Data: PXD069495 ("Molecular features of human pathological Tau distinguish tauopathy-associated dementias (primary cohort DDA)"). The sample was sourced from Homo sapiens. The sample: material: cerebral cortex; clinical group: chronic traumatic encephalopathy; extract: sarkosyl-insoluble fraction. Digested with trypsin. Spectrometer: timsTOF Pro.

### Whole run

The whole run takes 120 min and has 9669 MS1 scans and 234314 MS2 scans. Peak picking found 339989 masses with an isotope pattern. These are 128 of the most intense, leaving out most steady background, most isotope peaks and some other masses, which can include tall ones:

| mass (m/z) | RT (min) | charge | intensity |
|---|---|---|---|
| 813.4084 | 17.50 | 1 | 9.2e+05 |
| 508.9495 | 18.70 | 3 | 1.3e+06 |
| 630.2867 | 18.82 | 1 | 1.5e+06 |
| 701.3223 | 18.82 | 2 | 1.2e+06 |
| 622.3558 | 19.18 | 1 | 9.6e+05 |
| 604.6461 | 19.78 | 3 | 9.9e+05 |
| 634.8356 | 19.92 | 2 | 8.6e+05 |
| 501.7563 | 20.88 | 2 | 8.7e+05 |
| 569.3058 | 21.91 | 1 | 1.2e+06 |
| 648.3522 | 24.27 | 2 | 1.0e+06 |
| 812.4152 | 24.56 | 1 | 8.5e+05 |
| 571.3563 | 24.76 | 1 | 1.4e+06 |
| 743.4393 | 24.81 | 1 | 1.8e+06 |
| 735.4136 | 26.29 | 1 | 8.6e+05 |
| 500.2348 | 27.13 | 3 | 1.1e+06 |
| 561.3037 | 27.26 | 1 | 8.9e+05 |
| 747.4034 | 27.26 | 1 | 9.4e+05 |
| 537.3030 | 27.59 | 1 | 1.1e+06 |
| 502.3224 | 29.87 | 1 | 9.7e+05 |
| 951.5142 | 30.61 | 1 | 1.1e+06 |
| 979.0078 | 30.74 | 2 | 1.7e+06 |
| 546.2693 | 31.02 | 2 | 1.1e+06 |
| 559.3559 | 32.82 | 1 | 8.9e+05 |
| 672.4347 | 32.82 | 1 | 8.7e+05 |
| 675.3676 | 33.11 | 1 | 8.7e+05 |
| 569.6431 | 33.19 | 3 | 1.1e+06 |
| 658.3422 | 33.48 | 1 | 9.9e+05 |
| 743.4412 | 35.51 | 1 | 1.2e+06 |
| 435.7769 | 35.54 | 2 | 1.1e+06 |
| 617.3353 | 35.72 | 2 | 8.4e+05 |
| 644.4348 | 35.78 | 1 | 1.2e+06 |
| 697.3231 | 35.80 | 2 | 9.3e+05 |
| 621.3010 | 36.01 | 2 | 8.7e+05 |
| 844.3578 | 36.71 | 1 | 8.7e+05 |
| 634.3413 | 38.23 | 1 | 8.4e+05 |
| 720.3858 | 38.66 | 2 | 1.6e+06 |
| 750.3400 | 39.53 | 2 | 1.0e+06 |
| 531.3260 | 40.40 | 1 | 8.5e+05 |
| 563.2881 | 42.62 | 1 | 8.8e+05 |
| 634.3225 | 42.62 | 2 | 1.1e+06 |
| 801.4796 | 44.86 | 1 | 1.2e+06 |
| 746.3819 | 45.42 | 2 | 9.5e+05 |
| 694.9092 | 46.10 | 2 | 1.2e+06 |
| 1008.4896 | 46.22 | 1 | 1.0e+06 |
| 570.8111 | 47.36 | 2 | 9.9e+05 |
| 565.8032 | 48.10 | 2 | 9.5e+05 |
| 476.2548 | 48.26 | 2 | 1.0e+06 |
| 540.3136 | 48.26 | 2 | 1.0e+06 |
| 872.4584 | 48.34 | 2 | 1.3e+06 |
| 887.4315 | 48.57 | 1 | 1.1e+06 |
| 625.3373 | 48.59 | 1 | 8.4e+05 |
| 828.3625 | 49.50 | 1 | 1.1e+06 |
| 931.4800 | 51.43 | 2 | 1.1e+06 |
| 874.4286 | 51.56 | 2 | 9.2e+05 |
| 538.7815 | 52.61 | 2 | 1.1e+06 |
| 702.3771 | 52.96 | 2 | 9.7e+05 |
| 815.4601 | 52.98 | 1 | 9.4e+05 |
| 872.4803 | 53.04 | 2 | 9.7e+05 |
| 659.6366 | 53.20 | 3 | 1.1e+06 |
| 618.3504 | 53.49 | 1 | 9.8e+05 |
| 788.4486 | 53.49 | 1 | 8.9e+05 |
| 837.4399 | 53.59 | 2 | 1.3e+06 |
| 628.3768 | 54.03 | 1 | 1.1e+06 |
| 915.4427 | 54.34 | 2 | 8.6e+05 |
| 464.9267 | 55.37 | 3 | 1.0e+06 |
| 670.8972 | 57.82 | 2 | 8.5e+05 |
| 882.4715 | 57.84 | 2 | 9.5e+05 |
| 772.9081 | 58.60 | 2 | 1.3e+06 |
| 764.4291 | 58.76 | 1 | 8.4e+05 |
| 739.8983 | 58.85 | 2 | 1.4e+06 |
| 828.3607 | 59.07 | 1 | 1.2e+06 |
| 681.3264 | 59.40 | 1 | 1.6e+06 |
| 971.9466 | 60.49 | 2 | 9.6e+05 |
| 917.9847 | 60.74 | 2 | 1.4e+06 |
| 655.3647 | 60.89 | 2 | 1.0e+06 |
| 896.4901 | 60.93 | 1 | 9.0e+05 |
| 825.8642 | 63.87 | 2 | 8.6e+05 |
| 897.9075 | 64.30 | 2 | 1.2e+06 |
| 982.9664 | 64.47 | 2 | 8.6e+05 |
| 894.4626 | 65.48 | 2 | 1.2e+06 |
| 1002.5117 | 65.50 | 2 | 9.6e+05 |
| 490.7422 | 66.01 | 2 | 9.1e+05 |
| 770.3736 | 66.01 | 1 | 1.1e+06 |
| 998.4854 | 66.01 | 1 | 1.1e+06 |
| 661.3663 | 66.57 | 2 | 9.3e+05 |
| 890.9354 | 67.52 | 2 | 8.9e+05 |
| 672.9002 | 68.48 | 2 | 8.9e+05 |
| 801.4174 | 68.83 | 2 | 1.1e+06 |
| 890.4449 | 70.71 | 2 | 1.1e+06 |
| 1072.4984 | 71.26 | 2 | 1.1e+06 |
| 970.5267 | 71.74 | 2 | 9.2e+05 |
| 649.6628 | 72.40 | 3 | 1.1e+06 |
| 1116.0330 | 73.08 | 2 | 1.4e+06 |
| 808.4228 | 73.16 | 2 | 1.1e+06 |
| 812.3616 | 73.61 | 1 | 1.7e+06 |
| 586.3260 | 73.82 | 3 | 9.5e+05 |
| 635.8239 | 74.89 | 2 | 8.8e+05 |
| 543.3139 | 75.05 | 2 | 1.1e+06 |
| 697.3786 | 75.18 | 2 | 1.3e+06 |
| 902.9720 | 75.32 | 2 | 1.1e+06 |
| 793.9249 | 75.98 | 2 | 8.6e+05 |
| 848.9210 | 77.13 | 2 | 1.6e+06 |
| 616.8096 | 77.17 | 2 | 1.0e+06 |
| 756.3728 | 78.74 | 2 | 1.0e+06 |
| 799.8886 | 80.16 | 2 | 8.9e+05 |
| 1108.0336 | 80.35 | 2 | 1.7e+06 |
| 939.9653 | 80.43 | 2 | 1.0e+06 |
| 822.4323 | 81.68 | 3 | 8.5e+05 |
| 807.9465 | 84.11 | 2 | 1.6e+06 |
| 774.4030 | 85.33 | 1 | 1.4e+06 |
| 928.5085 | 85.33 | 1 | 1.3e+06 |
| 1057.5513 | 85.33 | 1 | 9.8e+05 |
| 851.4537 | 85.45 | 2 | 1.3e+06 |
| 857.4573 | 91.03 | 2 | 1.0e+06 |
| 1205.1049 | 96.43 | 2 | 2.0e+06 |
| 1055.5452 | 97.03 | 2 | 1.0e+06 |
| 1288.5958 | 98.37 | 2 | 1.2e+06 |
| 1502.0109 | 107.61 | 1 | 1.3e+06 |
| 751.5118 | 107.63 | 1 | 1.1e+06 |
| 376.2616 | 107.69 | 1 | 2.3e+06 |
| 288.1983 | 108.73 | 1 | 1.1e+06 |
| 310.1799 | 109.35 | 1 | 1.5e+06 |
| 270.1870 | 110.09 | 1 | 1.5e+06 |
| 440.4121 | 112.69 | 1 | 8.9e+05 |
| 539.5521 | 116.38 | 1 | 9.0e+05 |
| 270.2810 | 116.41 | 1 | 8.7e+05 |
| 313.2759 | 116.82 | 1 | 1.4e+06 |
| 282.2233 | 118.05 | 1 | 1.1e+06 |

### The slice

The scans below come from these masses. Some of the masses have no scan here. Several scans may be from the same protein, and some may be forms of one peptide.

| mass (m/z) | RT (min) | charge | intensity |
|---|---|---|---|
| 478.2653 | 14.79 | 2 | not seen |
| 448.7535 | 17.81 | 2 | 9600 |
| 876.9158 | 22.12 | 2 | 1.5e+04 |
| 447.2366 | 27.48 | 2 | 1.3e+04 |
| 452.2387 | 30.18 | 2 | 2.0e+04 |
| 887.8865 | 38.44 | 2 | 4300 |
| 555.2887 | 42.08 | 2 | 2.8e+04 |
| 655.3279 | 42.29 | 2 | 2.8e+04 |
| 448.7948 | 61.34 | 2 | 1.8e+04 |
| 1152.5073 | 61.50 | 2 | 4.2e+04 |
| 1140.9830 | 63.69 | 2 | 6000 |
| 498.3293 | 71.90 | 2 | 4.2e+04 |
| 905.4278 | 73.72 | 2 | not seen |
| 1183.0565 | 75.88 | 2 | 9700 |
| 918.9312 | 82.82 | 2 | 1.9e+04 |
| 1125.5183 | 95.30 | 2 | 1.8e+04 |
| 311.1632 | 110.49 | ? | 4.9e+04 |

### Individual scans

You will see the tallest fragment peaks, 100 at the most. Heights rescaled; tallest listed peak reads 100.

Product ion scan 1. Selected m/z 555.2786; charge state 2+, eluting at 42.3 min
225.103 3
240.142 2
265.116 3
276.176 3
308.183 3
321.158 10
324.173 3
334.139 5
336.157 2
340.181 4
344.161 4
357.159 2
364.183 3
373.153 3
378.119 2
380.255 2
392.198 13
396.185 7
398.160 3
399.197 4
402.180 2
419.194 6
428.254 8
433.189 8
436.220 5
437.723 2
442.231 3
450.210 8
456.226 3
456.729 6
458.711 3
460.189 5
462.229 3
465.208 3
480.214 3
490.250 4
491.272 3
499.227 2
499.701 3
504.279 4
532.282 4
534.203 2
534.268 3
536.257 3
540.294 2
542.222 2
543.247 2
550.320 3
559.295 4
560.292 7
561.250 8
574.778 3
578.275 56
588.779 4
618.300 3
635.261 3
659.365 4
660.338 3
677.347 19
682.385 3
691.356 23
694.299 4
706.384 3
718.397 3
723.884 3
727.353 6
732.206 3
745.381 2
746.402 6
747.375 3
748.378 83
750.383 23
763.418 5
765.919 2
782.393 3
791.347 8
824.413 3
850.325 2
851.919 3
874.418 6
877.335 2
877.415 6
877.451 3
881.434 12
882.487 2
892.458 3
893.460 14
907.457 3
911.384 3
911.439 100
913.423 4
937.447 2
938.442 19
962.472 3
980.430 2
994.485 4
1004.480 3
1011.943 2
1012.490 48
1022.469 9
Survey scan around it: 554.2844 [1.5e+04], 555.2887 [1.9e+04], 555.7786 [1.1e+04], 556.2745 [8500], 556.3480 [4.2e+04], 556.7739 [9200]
Labelled peaks:
int TY	265.116
b3-18	344.161
b4	419.194
y3-17	433.189
y3	450.210
y7^2+	456.226
a5	504.279
b5	532.282
y4-17	561.250
y4	578.275
b6	660.338
y5	691.356
y6	748.378
y7	911.439
y8-18	994.485
y8	1012.490
Possible peptides:
- PTYGLQC[+71.0371]TR (prob. 99%)
Protein: Fatty acid synthase (FASN, P49327)

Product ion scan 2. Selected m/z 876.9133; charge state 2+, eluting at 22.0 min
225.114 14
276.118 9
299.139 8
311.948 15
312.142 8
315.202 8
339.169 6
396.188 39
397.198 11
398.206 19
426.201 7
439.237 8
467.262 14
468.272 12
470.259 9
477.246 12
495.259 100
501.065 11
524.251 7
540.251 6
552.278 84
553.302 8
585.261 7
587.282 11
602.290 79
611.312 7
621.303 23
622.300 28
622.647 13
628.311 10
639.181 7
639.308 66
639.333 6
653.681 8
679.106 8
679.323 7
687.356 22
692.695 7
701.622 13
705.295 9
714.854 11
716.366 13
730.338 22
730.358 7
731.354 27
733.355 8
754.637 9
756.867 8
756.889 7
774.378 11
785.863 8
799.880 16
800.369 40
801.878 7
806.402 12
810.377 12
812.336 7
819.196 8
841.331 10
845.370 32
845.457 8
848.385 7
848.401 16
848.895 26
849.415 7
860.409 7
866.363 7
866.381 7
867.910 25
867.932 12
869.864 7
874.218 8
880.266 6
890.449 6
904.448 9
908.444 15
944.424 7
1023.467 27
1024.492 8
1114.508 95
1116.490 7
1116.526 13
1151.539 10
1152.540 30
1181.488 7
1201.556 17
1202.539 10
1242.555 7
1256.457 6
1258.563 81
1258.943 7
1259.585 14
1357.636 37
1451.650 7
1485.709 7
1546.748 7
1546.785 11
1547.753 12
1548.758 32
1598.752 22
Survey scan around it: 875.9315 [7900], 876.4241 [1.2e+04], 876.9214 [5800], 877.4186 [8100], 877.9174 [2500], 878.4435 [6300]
Labelled peaks: no ion series assigned
Possible peptides: no peptide assigned

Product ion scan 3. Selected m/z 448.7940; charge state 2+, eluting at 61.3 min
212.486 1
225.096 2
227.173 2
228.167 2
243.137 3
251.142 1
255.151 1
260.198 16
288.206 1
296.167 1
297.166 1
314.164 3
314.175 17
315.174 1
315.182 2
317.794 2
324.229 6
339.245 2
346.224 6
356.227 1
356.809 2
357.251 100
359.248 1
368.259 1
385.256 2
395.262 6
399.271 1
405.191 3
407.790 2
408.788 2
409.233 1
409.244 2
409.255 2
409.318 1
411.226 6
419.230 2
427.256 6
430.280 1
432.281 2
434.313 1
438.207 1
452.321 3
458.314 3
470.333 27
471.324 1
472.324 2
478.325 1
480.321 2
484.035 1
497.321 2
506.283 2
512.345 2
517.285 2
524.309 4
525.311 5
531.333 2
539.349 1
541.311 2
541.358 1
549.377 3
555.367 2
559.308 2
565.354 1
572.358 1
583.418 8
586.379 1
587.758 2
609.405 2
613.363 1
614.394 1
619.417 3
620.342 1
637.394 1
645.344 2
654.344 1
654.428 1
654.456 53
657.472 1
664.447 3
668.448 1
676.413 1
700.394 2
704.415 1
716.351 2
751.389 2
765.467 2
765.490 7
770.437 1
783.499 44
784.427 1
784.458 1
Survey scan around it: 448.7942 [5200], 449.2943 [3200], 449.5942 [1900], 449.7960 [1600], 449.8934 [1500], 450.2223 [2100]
Labelled peaks:
b2	243.137
y2	260.198
b3	314.175
int LLP	324.229
y3	357.251
b4-18	409.244
b4	427.256
y4-18	452.321
y4	470.333
y5	583.418
b6	637.394
y6	654.456
y7-18	765.490
y7	783.499
Possible peptides:
- LEALLPLK (prob. 99%)
Protein: Fatty acid synthase (FASN, P49327)

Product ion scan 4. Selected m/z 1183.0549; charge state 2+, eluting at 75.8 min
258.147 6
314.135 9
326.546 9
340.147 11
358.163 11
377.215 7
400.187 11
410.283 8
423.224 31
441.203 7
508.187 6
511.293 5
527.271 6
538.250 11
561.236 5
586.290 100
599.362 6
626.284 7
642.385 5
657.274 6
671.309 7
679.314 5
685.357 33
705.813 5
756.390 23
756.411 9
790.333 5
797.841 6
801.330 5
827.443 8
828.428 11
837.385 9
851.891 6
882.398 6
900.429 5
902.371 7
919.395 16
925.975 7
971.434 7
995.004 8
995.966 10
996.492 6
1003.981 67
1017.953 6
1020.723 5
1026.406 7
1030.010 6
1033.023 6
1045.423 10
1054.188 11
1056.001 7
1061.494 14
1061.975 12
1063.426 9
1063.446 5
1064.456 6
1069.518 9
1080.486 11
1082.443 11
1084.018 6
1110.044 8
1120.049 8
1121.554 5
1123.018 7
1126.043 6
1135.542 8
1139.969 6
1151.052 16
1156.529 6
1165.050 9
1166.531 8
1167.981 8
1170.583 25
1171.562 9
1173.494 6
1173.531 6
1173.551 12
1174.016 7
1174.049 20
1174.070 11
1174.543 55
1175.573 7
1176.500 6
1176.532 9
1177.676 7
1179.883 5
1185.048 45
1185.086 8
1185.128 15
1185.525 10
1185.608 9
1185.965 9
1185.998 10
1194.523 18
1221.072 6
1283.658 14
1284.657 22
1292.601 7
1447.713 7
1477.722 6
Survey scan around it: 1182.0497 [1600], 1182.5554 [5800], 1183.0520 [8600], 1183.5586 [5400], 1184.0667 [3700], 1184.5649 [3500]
Labelled peaks:
y2-18	258.147
int DPT	314.135
b3-18	340.147
b3	358.163
y3	423.224
b5-18	538.250
int PTNM[+15.9949]T	561.236
y4	586.290
y5	685.357
y6	756.390
y7	827.443
y17^2+	1003.981
y18^2+	1061.494
b9-18	1063.446
b9-18 isotope	1064.456
y9	1069.518
y10	1170.583
prec-18^2+	1173.551
prec-17^2+	1174.049
prec-17^2+ isotope	1174.543
b10-18	1176.532
b10	1194.523
y11	1283.658
y11 isotope	1284.657
Possible peptides:
- ELDPTNM[+15.9949]TYITNQAAVYFEK at M+1 (prob. 90%)
Protein: Stress-induced-phosphoprotein 1 (STIP1, P31948)

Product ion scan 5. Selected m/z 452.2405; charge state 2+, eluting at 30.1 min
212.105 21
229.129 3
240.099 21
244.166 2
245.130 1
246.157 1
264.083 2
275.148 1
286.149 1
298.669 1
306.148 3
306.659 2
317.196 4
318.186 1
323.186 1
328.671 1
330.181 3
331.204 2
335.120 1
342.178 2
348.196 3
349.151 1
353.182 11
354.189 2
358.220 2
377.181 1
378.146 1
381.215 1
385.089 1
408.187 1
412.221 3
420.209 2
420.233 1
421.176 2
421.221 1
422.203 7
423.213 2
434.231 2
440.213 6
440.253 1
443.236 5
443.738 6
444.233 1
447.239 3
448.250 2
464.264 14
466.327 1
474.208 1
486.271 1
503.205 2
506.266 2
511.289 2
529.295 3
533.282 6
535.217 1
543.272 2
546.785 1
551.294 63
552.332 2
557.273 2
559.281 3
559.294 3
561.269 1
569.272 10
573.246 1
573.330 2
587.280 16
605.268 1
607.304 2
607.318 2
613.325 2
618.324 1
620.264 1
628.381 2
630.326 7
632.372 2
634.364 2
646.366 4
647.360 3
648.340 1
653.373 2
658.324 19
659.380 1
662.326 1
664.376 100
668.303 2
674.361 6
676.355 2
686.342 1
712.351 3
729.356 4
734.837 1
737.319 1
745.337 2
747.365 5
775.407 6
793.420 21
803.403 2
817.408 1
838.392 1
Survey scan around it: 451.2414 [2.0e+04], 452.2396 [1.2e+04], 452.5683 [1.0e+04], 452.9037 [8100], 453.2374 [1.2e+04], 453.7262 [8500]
Labelled peaks:
a2	212.105
y2-17	229.129
b2	240.099
y2	246.157
y3	317.196
b3	353.182
int SFAA	377.181
a4	412.221
b4-18	422.203
b4	440.213
prec-18^2+	443.236
prec-18^2+ isotope	443.738
y4-17	447.239
y4	464.264
y5-18	533.282
y5	551.294
b5-18	569.272
b5	587.280
a6	630.326
y6-18	646.366
y6-17	647.360
b6	658.324
y6	664.376
b7	729.356
y7	775.407
Possible peptides:
- QE[-18.0106]LSFAAR (prob. 70%)
Protein: Fatty acid synthase (FASN, P49327), if the peptide is right

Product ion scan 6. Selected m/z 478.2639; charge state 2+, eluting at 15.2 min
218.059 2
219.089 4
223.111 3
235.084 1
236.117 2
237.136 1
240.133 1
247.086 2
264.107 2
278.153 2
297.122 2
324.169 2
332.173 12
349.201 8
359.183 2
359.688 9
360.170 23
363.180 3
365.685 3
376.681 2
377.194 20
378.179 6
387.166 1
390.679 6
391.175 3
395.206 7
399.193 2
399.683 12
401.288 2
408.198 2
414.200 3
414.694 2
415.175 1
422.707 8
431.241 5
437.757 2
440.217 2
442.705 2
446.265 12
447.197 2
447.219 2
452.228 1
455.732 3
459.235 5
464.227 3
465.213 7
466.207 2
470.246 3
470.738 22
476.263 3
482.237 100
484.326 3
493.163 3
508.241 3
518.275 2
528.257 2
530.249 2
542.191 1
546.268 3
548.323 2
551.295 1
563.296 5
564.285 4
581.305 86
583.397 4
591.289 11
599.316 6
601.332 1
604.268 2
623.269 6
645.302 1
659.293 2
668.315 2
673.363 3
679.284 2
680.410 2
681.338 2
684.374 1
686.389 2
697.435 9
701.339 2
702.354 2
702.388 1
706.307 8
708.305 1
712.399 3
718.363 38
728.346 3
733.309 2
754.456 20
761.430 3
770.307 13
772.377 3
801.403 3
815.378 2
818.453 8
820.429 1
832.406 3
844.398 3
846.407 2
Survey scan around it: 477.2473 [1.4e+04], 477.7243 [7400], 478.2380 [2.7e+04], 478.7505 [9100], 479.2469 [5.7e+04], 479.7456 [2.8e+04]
Labelled peaks:
b4-17	391.175
y3	401.288
b4	408.198
y4-64	484.326
y4	548.323
b6	668.315
y6-64	697.435
y7-64	754.456
y6	761.430
y7	818.453
Possible peptides:
- HGNVM[+15.9949]LLR (prob. 55%)
Protein: Fatty acid synthase (FASN, P49327), if the peptide is right

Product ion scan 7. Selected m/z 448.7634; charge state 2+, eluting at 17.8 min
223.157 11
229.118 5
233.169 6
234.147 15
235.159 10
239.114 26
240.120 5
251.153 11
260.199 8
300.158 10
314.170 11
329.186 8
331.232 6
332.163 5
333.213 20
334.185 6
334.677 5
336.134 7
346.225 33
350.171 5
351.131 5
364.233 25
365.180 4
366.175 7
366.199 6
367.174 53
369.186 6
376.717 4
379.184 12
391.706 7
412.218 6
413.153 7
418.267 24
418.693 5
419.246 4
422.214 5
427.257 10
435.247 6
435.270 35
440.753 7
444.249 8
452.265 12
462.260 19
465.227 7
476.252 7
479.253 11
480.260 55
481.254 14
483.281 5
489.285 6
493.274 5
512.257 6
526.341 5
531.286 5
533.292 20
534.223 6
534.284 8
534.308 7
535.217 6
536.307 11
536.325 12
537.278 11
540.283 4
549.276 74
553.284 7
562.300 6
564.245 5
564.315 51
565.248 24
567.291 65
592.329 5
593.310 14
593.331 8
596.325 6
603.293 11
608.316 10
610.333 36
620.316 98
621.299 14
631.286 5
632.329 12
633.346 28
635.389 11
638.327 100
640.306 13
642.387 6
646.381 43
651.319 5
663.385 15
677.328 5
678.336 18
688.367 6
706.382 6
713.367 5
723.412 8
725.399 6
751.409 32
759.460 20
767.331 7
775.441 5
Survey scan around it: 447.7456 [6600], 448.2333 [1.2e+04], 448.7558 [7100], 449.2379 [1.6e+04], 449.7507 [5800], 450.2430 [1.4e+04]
Labelled peaks:
a2	223.157
y2	234.147
b2	251.153
int AEV	300.158
int LAE	314.170
y3	333.213
b3-18	346.225
b3	364.233
int LLAE	427.257
b4	435.270
y4-18	444.249
y4	462.260
y5	533.292
b5	564.315
a6	635.389
y6	646.381
b6	663.385
y7	759.460
Possible peptides:
- HLLAEVSK (prob. 99%)
Protein: Activity-regulated cytoskeleton-associated protein (ARC, Q7LC44)

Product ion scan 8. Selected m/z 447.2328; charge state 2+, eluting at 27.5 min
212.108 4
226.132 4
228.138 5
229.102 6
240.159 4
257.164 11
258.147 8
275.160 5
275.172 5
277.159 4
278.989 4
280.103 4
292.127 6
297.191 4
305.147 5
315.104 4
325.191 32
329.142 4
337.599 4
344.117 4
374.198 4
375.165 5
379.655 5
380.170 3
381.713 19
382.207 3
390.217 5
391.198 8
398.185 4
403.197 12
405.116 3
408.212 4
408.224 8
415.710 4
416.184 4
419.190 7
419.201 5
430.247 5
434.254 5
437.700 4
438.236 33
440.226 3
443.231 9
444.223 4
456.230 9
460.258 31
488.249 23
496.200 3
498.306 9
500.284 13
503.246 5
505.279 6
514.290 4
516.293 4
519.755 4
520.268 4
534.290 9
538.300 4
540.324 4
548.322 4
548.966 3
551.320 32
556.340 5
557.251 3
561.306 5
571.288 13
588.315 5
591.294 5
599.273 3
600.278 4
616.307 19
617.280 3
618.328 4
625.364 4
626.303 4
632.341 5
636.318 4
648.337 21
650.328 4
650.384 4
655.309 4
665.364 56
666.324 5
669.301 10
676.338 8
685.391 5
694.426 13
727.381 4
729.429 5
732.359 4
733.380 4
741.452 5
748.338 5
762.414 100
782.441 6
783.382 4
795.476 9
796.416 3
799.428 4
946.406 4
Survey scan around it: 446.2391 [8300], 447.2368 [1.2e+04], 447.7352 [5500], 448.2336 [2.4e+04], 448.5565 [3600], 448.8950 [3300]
Labelled peaks:
b2	229.102
y2-18	257.164
y2-17	258.147
y2	275.172
int PNL	325.191
y6^2+	381.713
int NLY	391.198
y3	438.236
b4	456.230
int PNLY	488.249
y4-17	534.290
y4	551.320
int PNLYQ	616.307
y5-17	648.337
y5	665.364
y6	762.414
Possible peptides:
- MPNLYQK (prob. 98%)
Protein: Stress-induced-phosphoprotein 1 (STIP1, P31948)

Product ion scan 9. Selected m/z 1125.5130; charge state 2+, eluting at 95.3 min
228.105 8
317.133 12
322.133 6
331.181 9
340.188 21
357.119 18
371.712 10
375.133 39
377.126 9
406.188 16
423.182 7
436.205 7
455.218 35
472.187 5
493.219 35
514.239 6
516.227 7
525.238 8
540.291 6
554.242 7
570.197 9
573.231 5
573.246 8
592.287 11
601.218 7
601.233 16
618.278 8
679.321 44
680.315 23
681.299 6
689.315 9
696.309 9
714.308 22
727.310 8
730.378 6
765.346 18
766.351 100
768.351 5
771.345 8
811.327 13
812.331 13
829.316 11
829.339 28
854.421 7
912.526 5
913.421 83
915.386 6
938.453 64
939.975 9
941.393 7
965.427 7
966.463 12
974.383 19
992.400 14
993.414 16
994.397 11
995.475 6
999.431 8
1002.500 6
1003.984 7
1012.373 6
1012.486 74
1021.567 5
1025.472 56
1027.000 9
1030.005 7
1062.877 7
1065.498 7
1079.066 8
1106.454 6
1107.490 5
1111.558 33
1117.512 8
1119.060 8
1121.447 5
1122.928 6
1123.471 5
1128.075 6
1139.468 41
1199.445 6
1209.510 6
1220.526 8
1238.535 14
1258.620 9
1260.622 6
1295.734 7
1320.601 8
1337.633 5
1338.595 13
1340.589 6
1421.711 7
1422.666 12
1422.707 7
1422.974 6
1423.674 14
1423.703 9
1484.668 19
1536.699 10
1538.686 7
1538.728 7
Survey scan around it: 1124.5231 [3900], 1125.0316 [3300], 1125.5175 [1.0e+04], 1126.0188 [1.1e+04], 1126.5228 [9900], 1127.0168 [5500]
Labelled peaks:
int PEL	340.188
b3-18	357.119
b3	375.133
y3	406.188
b4	472.187
y4	493.219
int DYFV	525.238
a5	573.231
y5	592.287
b5	601.233
int PELDY	618.278
y6	679.321
b6-18	696.309
b6	714.308
int PELDYF	765.346
y7	766.351
b7-18	811.327
b7-18 isotope	812.331
b7	829.339
y8	913.421
y16^2+	938.453
b8-18	974.383
b8	992.400
y9-17	995.475
y9	1012.486
y17^2+	1025.472
y10	1111.558
b9-18	1121.447
b9	1139.468
b10-18	1220.526
b10	1238.535
y11	1258.620
y12	1421.711
y12 isotope	1422.707
y12 2nd isotope	1423.703
b12	1484.668
y13	1536.699
Possible peptides:
- EAC[+71.0371]PELDYFVVFSSVSC[+71.0371]GR (prob. 99%)
Protein: Fatty acid synthase (FASN, P49327)

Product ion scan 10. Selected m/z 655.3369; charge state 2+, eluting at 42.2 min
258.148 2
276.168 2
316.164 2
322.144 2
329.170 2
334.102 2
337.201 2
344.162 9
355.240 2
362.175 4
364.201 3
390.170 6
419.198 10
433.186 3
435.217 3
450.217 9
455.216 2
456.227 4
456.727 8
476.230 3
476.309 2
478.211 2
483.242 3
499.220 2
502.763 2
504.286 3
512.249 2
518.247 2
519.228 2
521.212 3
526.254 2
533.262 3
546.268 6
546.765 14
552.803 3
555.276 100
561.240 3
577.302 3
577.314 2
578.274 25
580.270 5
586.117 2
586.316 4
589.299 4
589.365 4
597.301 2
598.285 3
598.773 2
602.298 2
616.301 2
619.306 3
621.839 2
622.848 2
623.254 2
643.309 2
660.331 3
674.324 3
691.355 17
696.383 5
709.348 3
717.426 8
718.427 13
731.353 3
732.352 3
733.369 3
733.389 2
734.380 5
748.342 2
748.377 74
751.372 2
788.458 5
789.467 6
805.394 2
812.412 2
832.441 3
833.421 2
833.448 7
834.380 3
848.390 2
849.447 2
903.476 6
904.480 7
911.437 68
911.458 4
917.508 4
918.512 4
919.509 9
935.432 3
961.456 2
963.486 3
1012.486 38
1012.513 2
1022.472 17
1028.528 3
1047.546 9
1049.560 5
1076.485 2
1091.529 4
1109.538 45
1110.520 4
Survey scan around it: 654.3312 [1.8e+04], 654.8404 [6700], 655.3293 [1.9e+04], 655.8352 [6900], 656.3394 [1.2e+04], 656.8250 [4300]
Against scan 1, the neutral mass is about 200.12 Da heavier. Shared peaks include scan 1's y3, y4, y5, y6, y7, y7^2+ and y8. Shifted by that mass: that scan's b4 to 619.306 (b6 here).
Labelled peaks:
y2	276.168
y3-17	433.186
y3	450.217
y7^2+	456.227
y9-18^2+	546.268
y9-17^2+	546.765
y9^2+	555.276
y4-17	561.240
y4	578.274
b6	619.306
int PTYGLQ	660.331
y5-17	674.324
y5	691.355
y6-17	731.353
y6	748.377
y7	911.437
y8	1012.486
y9-18	1091.529
y9	1109.538
Possible peptides:
- SIPTYGLQC[+71.0371]TR (prob. 99%)
Protein: Fatty acid synthase (FASN, P49327)

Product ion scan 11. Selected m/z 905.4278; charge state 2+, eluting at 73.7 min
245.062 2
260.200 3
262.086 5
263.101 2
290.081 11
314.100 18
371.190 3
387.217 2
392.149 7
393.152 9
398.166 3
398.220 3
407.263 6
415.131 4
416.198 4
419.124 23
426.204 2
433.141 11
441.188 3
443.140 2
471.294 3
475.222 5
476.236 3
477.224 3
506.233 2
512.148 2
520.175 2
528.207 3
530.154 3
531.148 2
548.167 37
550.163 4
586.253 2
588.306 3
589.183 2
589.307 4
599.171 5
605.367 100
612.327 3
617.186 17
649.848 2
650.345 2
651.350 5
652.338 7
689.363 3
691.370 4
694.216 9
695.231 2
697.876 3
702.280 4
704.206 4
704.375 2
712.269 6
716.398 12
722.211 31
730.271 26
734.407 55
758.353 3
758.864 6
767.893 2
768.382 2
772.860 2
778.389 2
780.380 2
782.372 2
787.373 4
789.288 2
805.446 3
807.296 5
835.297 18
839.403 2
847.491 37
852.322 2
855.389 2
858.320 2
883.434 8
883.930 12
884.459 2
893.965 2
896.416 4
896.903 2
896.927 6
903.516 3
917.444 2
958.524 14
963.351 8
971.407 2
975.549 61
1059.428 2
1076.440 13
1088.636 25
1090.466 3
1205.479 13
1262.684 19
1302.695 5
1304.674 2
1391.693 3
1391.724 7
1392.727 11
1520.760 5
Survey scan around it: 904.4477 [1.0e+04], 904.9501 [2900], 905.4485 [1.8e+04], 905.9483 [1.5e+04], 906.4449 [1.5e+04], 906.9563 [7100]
Labelled peaks:
y2	260.200
a2	262.086
b2	290.081
int QLE	371.190
y3	407.263
int C[+71.0371]EE-18	415.131
int C[+71.0371]IQ	416.198
b3	419.124
int C[+71.0371]EE	433.141
int EPTF	475.222
a4	520.175
b4-18	530.154
b4	548.167
y5	605.367
a5	694.216
b5-18	704.206
y6-18	716.398
b5	722.211
y6	734.407
a6	807.296
b6	835.297
y13-17^2+	839.403
y7	847.491
prec-18^2+	896.416
prec-17^2+	896.903
y8-17	958.524
b7	963.351
y8	975.549
b8	1076.440
y9	1088.636
b9	1205.479
y10	1262.684
y11	1391.724
y11 isotope	1392.727
y12	1520.760
Possible peptides:
- DC[+71.0371]EEC[+71.0371]IQLEPTFIK (prob. 99%)
Protein: Stress-induced-phosphoprotein 1 (STIP1, P31948)

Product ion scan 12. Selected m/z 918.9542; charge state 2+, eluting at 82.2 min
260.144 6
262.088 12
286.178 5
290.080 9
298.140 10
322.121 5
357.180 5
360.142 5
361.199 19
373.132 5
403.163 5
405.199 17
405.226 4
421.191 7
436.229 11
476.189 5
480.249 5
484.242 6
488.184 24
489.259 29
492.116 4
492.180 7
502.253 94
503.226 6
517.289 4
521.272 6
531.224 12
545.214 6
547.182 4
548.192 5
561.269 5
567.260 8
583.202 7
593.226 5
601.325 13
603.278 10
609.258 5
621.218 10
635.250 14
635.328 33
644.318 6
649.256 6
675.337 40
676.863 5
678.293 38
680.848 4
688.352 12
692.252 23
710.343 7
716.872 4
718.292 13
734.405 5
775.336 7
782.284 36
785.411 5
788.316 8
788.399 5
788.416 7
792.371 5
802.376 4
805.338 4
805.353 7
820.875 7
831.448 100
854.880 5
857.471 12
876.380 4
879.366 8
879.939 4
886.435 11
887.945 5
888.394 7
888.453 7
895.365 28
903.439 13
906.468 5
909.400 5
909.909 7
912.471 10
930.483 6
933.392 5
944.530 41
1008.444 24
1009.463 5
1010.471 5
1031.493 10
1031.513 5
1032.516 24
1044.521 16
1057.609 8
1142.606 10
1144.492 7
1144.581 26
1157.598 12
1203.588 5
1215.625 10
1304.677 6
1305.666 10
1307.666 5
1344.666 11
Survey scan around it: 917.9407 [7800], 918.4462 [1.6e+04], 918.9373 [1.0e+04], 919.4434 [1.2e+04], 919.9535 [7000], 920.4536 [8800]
Labelled peaks:
a2	262.088
b2	290.080
int IDQ	357.180
b3	403.163
y3	405.199
y4-18	484.242
y4	502.253
a4	503.226
b4	531.224
y5	601.325
b5	678.293
y6	688.352
y12^2+	716.872
b7-18	888.394
y8-17	912.471
y9	1044.521
y10	1157.598
y11	1304.677
Possible peptides:
- DC[+71.0371]LQFIDQLSVPEEK at M+2 (prob. 99%)
Protein: TBC1 domain family member 23 (TBC1D23, Q9NUY8)

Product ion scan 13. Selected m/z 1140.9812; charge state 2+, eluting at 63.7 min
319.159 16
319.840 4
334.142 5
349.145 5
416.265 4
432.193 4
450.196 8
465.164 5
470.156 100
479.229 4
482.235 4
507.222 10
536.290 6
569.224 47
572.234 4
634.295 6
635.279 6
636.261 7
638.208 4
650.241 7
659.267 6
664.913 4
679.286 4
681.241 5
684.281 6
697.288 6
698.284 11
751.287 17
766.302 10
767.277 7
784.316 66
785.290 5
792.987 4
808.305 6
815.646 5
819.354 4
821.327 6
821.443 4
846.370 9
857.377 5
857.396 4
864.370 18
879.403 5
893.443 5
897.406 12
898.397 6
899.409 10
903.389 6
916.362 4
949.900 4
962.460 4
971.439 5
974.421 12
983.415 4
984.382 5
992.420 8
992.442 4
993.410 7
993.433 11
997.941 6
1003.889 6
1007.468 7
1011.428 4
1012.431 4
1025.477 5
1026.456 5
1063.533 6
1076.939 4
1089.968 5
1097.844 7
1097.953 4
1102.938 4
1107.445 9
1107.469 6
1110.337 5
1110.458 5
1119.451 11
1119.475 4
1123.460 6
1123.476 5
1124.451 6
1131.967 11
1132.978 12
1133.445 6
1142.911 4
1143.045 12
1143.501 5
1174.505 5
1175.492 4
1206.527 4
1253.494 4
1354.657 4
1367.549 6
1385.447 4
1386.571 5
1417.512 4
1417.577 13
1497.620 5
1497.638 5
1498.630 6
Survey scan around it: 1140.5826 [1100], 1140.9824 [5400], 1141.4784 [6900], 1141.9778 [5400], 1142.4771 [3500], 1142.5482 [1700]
Labelled peaks:
y3	319.159
b5-18	432.193
b5	450.196
int YGED	465.164
y4	470.156
b6	507.222
y5	569.224
b7	636.261
y6	697.288
b8	751.287
y7-18	766.302
y7-17	767.277
y7	784.316
b9-18	846.370
b9	864.370
y8-18	879.403
y8	897.406
b10-18	903.389
b11-18	974.421
b11	992.442
y9-18	993.433
y9	1011.428
y9 isotope	1012.431
b12	1107.469
prec-18^2+	1131.967
y10	1174.505
b14-17	1367.549
y13	1417.577
b15	1497.638
b15 isotope	1498.630
Possible peptides:
- TGGAYGEDLGADYNLSQVC[+47.9847]DGK (prob. 85%)
Protein: Fatty acid synthase (FASN, P49327)

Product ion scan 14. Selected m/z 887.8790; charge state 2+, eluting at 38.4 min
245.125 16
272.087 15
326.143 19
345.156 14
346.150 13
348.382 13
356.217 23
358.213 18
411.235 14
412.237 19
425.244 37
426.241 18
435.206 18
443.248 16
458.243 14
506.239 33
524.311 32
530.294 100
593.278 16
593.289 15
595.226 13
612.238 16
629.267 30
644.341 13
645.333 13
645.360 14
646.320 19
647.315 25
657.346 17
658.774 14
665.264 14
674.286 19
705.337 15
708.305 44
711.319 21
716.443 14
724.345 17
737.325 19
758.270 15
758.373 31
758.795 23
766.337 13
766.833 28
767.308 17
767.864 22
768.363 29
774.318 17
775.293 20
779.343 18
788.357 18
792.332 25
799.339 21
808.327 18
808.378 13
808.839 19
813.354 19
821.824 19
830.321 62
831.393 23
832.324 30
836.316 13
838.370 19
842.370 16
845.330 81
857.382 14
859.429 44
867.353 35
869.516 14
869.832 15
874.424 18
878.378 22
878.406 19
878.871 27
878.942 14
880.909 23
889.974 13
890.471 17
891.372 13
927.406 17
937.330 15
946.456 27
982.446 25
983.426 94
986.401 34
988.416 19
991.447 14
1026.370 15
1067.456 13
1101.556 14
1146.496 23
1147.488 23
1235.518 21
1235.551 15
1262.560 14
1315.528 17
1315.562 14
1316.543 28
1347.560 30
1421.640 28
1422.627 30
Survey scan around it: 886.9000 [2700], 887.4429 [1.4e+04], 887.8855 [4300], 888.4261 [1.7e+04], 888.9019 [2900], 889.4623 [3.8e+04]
Labelled peaks:
y3	435.206
y4	506.239
y5	593.278
b7-17	612.238
b7	629.267
y12^2+	674.286
y6	708.305
y14^2+	766.833
b8-18	774.318
b8-17	775.293
y7	779.343
b8	792.332
b9-17	832.324
prec-18^2+	878.871
y9	983.426
b11	1067.456
y10	1146.496
y12	1347.560
Possible peptides:
- GNAGQSNYGFAN[+0.9840]SAMER (prob. 99%)
Protein: Fatty acid synthase (FASN, P49327)

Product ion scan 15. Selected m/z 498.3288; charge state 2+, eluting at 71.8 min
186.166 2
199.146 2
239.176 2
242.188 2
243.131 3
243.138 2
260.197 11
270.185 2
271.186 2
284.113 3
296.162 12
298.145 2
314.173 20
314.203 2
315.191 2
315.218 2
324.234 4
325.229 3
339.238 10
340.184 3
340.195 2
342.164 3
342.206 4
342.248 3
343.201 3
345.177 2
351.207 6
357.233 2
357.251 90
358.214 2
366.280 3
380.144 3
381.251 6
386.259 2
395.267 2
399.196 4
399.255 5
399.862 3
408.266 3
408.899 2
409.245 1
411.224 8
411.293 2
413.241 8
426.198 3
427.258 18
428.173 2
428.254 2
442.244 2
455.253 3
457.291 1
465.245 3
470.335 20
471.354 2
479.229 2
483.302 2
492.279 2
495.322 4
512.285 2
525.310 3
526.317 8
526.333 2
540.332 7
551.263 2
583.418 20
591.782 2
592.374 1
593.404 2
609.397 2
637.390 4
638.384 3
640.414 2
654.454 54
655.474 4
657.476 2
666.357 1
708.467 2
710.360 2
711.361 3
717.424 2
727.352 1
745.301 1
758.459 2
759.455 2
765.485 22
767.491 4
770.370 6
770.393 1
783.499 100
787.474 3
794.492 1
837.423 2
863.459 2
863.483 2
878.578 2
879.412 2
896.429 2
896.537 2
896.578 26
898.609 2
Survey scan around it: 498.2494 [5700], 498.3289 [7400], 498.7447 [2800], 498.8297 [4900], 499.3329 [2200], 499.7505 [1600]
Relative to scan 3, this peptide measures about 99.07 Da heavier. Shared peaks include that scan's y2, y3, y4, y5, y6 and y7. Shifted by that mass: that scan's b2 to 342.206 (b3 here), b3 to 413.241 (b4 here), b4 to 526.317 (b5 here).
Labelled peaks:
y2-18	242.188
y2	260.197
int LEA-18	296.162
int LEA	314.173
a3	314.203
y3-18	339.238
b3	342.206
y3	357.251
int ALLP	395.267
b4	413.241
int LEAL	427.258
y4	470.335
b5	526.317
y5	583.418
y6	654.454
y7-18	765.485
y7	783.499
y8-18	878.578
y8	896.578
Possible peptides:
- VLEALLPLK (prob. 99%)
Protein: Fatty acid synthase (FASN, P49327)

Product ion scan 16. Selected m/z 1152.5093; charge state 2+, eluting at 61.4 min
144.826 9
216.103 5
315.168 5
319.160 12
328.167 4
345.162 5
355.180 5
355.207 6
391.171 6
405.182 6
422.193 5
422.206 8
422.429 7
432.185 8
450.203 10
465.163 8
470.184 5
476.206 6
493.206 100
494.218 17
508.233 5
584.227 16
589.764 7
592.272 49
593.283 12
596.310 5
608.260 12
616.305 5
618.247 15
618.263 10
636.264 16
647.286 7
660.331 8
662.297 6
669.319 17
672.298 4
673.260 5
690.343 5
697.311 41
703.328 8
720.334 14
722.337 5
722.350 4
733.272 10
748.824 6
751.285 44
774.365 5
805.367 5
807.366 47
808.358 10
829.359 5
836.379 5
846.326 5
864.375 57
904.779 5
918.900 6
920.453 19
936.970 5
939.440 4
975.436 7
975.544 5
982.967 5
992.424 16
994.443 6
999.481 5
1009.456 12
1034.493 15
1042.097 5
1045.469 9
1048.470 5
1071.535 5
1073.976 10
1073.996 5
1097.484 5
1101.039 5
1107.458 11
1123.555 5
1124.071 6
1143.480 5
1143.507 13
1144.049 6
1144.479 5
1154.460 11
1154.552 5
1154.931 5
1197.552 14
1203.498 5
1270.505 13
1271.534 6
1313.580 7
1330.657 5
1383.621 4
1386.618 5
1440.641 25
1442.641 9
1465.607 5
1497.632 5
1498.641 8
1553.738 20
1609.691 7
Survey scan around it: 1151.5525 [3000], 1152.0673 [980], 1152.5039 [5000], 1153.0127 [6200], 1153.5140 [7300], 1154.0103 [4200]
Relative to scan 13, the neutral mass is about 23.06 Da heavier. Shared peaks include scan 13's b5, b7, b8, b9, b11, b12, b15 and y3. Moved by the same mass: scan 13's y4 to 493.206, y5 to 592.272, y6 to 720.334, y7 to 807.366, y8 to 920.453.
Labelled peaks:
int NLS	315.168
y3	319.160
a5	422.206
b5-18	432.185
b5	450.203
int YGED	465.163
y4	493.206
y5	592.272
b7-18	618.247
b7	636.264
y6	720.334
b8-18	733.272
b8	751.285
y7	807.366
a9	836.379
b9	864.375
y17-18^2+	918.900
y8	920.453
b11	992.424
y18^2+	1009.456
y9	1034.493
b12	1107.458
prec-18^2+	1143.507
y10	1197.552
b13	1270.505
y12	1383.621
y13	1440.641
b15	1497.632
b15 isotope	1498.641
y14	1553.738
Possible peptides:
- TGGAYGEDLGADYNLSQVC[+71.0371]DGK (prob. 99%)
Protein: Fatty acid synthase (FASN, P49327)

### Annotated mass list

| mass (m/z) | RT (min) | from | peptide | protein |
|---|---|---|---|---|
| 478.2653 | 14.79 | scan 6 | HGNVM[+15.9949]LLR (uncertain) | FASN, if the peptide is right |
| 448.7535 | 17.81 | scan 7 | HLLAEVSK | ARC |
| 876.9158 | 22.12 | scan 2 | not assigned | - |
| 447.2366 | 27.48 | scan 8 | MPNLYQK | STIP1 |
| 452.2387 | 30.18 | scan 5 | QE[-18.0106]LSFAAR (uncertain) | FASN, if the peptide is right |
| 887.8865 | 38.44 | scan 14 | GNAGQSNYGFAN[+0.9840]SAMER | FASN |
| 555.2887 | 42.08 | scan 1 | PTYGLQC[+71.0371]TR | FASN |
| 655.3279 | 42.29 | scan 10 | SIPTYGLQC[+71.0371]TR | FASN |
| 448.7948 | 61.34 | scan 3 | LEALLPLK | FASN |
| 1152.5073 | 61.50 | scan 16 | TGGAYGEDLGADYNLSQVC[+71.0371]DGK | FASN |
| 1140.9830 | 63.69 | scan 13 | TGGAYGEDLGADYNLSQVC[+47.9847]DGK | FASN |
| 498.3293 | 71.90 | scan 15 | VLEALLPLK | FASN |
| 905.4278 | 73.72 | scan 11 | DC[+71.0371]EEC[+71.0371]IQLEPTFIK | STIP1 |
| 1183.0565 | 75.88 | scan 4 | ELDPTNM[+15.9949]TYITNQAAVYFEK at M+1 | STIP1 |
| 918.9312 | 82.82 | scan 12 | DC[+71.0371]LQFIDQLSVPEEK at M+2 | TBC1D23 |
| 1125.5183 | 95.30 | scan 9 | EAC[+71.0371]PELDYFVVFSSVSC[+71.0371]GR | FASN |
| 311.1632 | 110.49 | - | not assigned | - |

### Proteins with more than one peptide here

- Scans 1, 3, 9, 10, 13, 14, 15 and 16: 7 peptides of Fatty acid synthase (FASN, P49327). These scans cover residues 2008-2043, 2265-2275, 2383-2391 and 2450-2471 of its 2511 residues. Scans 5 and 6 may belong here too.
- Scans 4, 8 and 11: 3 peptides of Stress-induced-phosphoprotein 1 (STIP1, P31948). These scans cover residues 130-136, 253-272 and 416-429 of its 543 residues.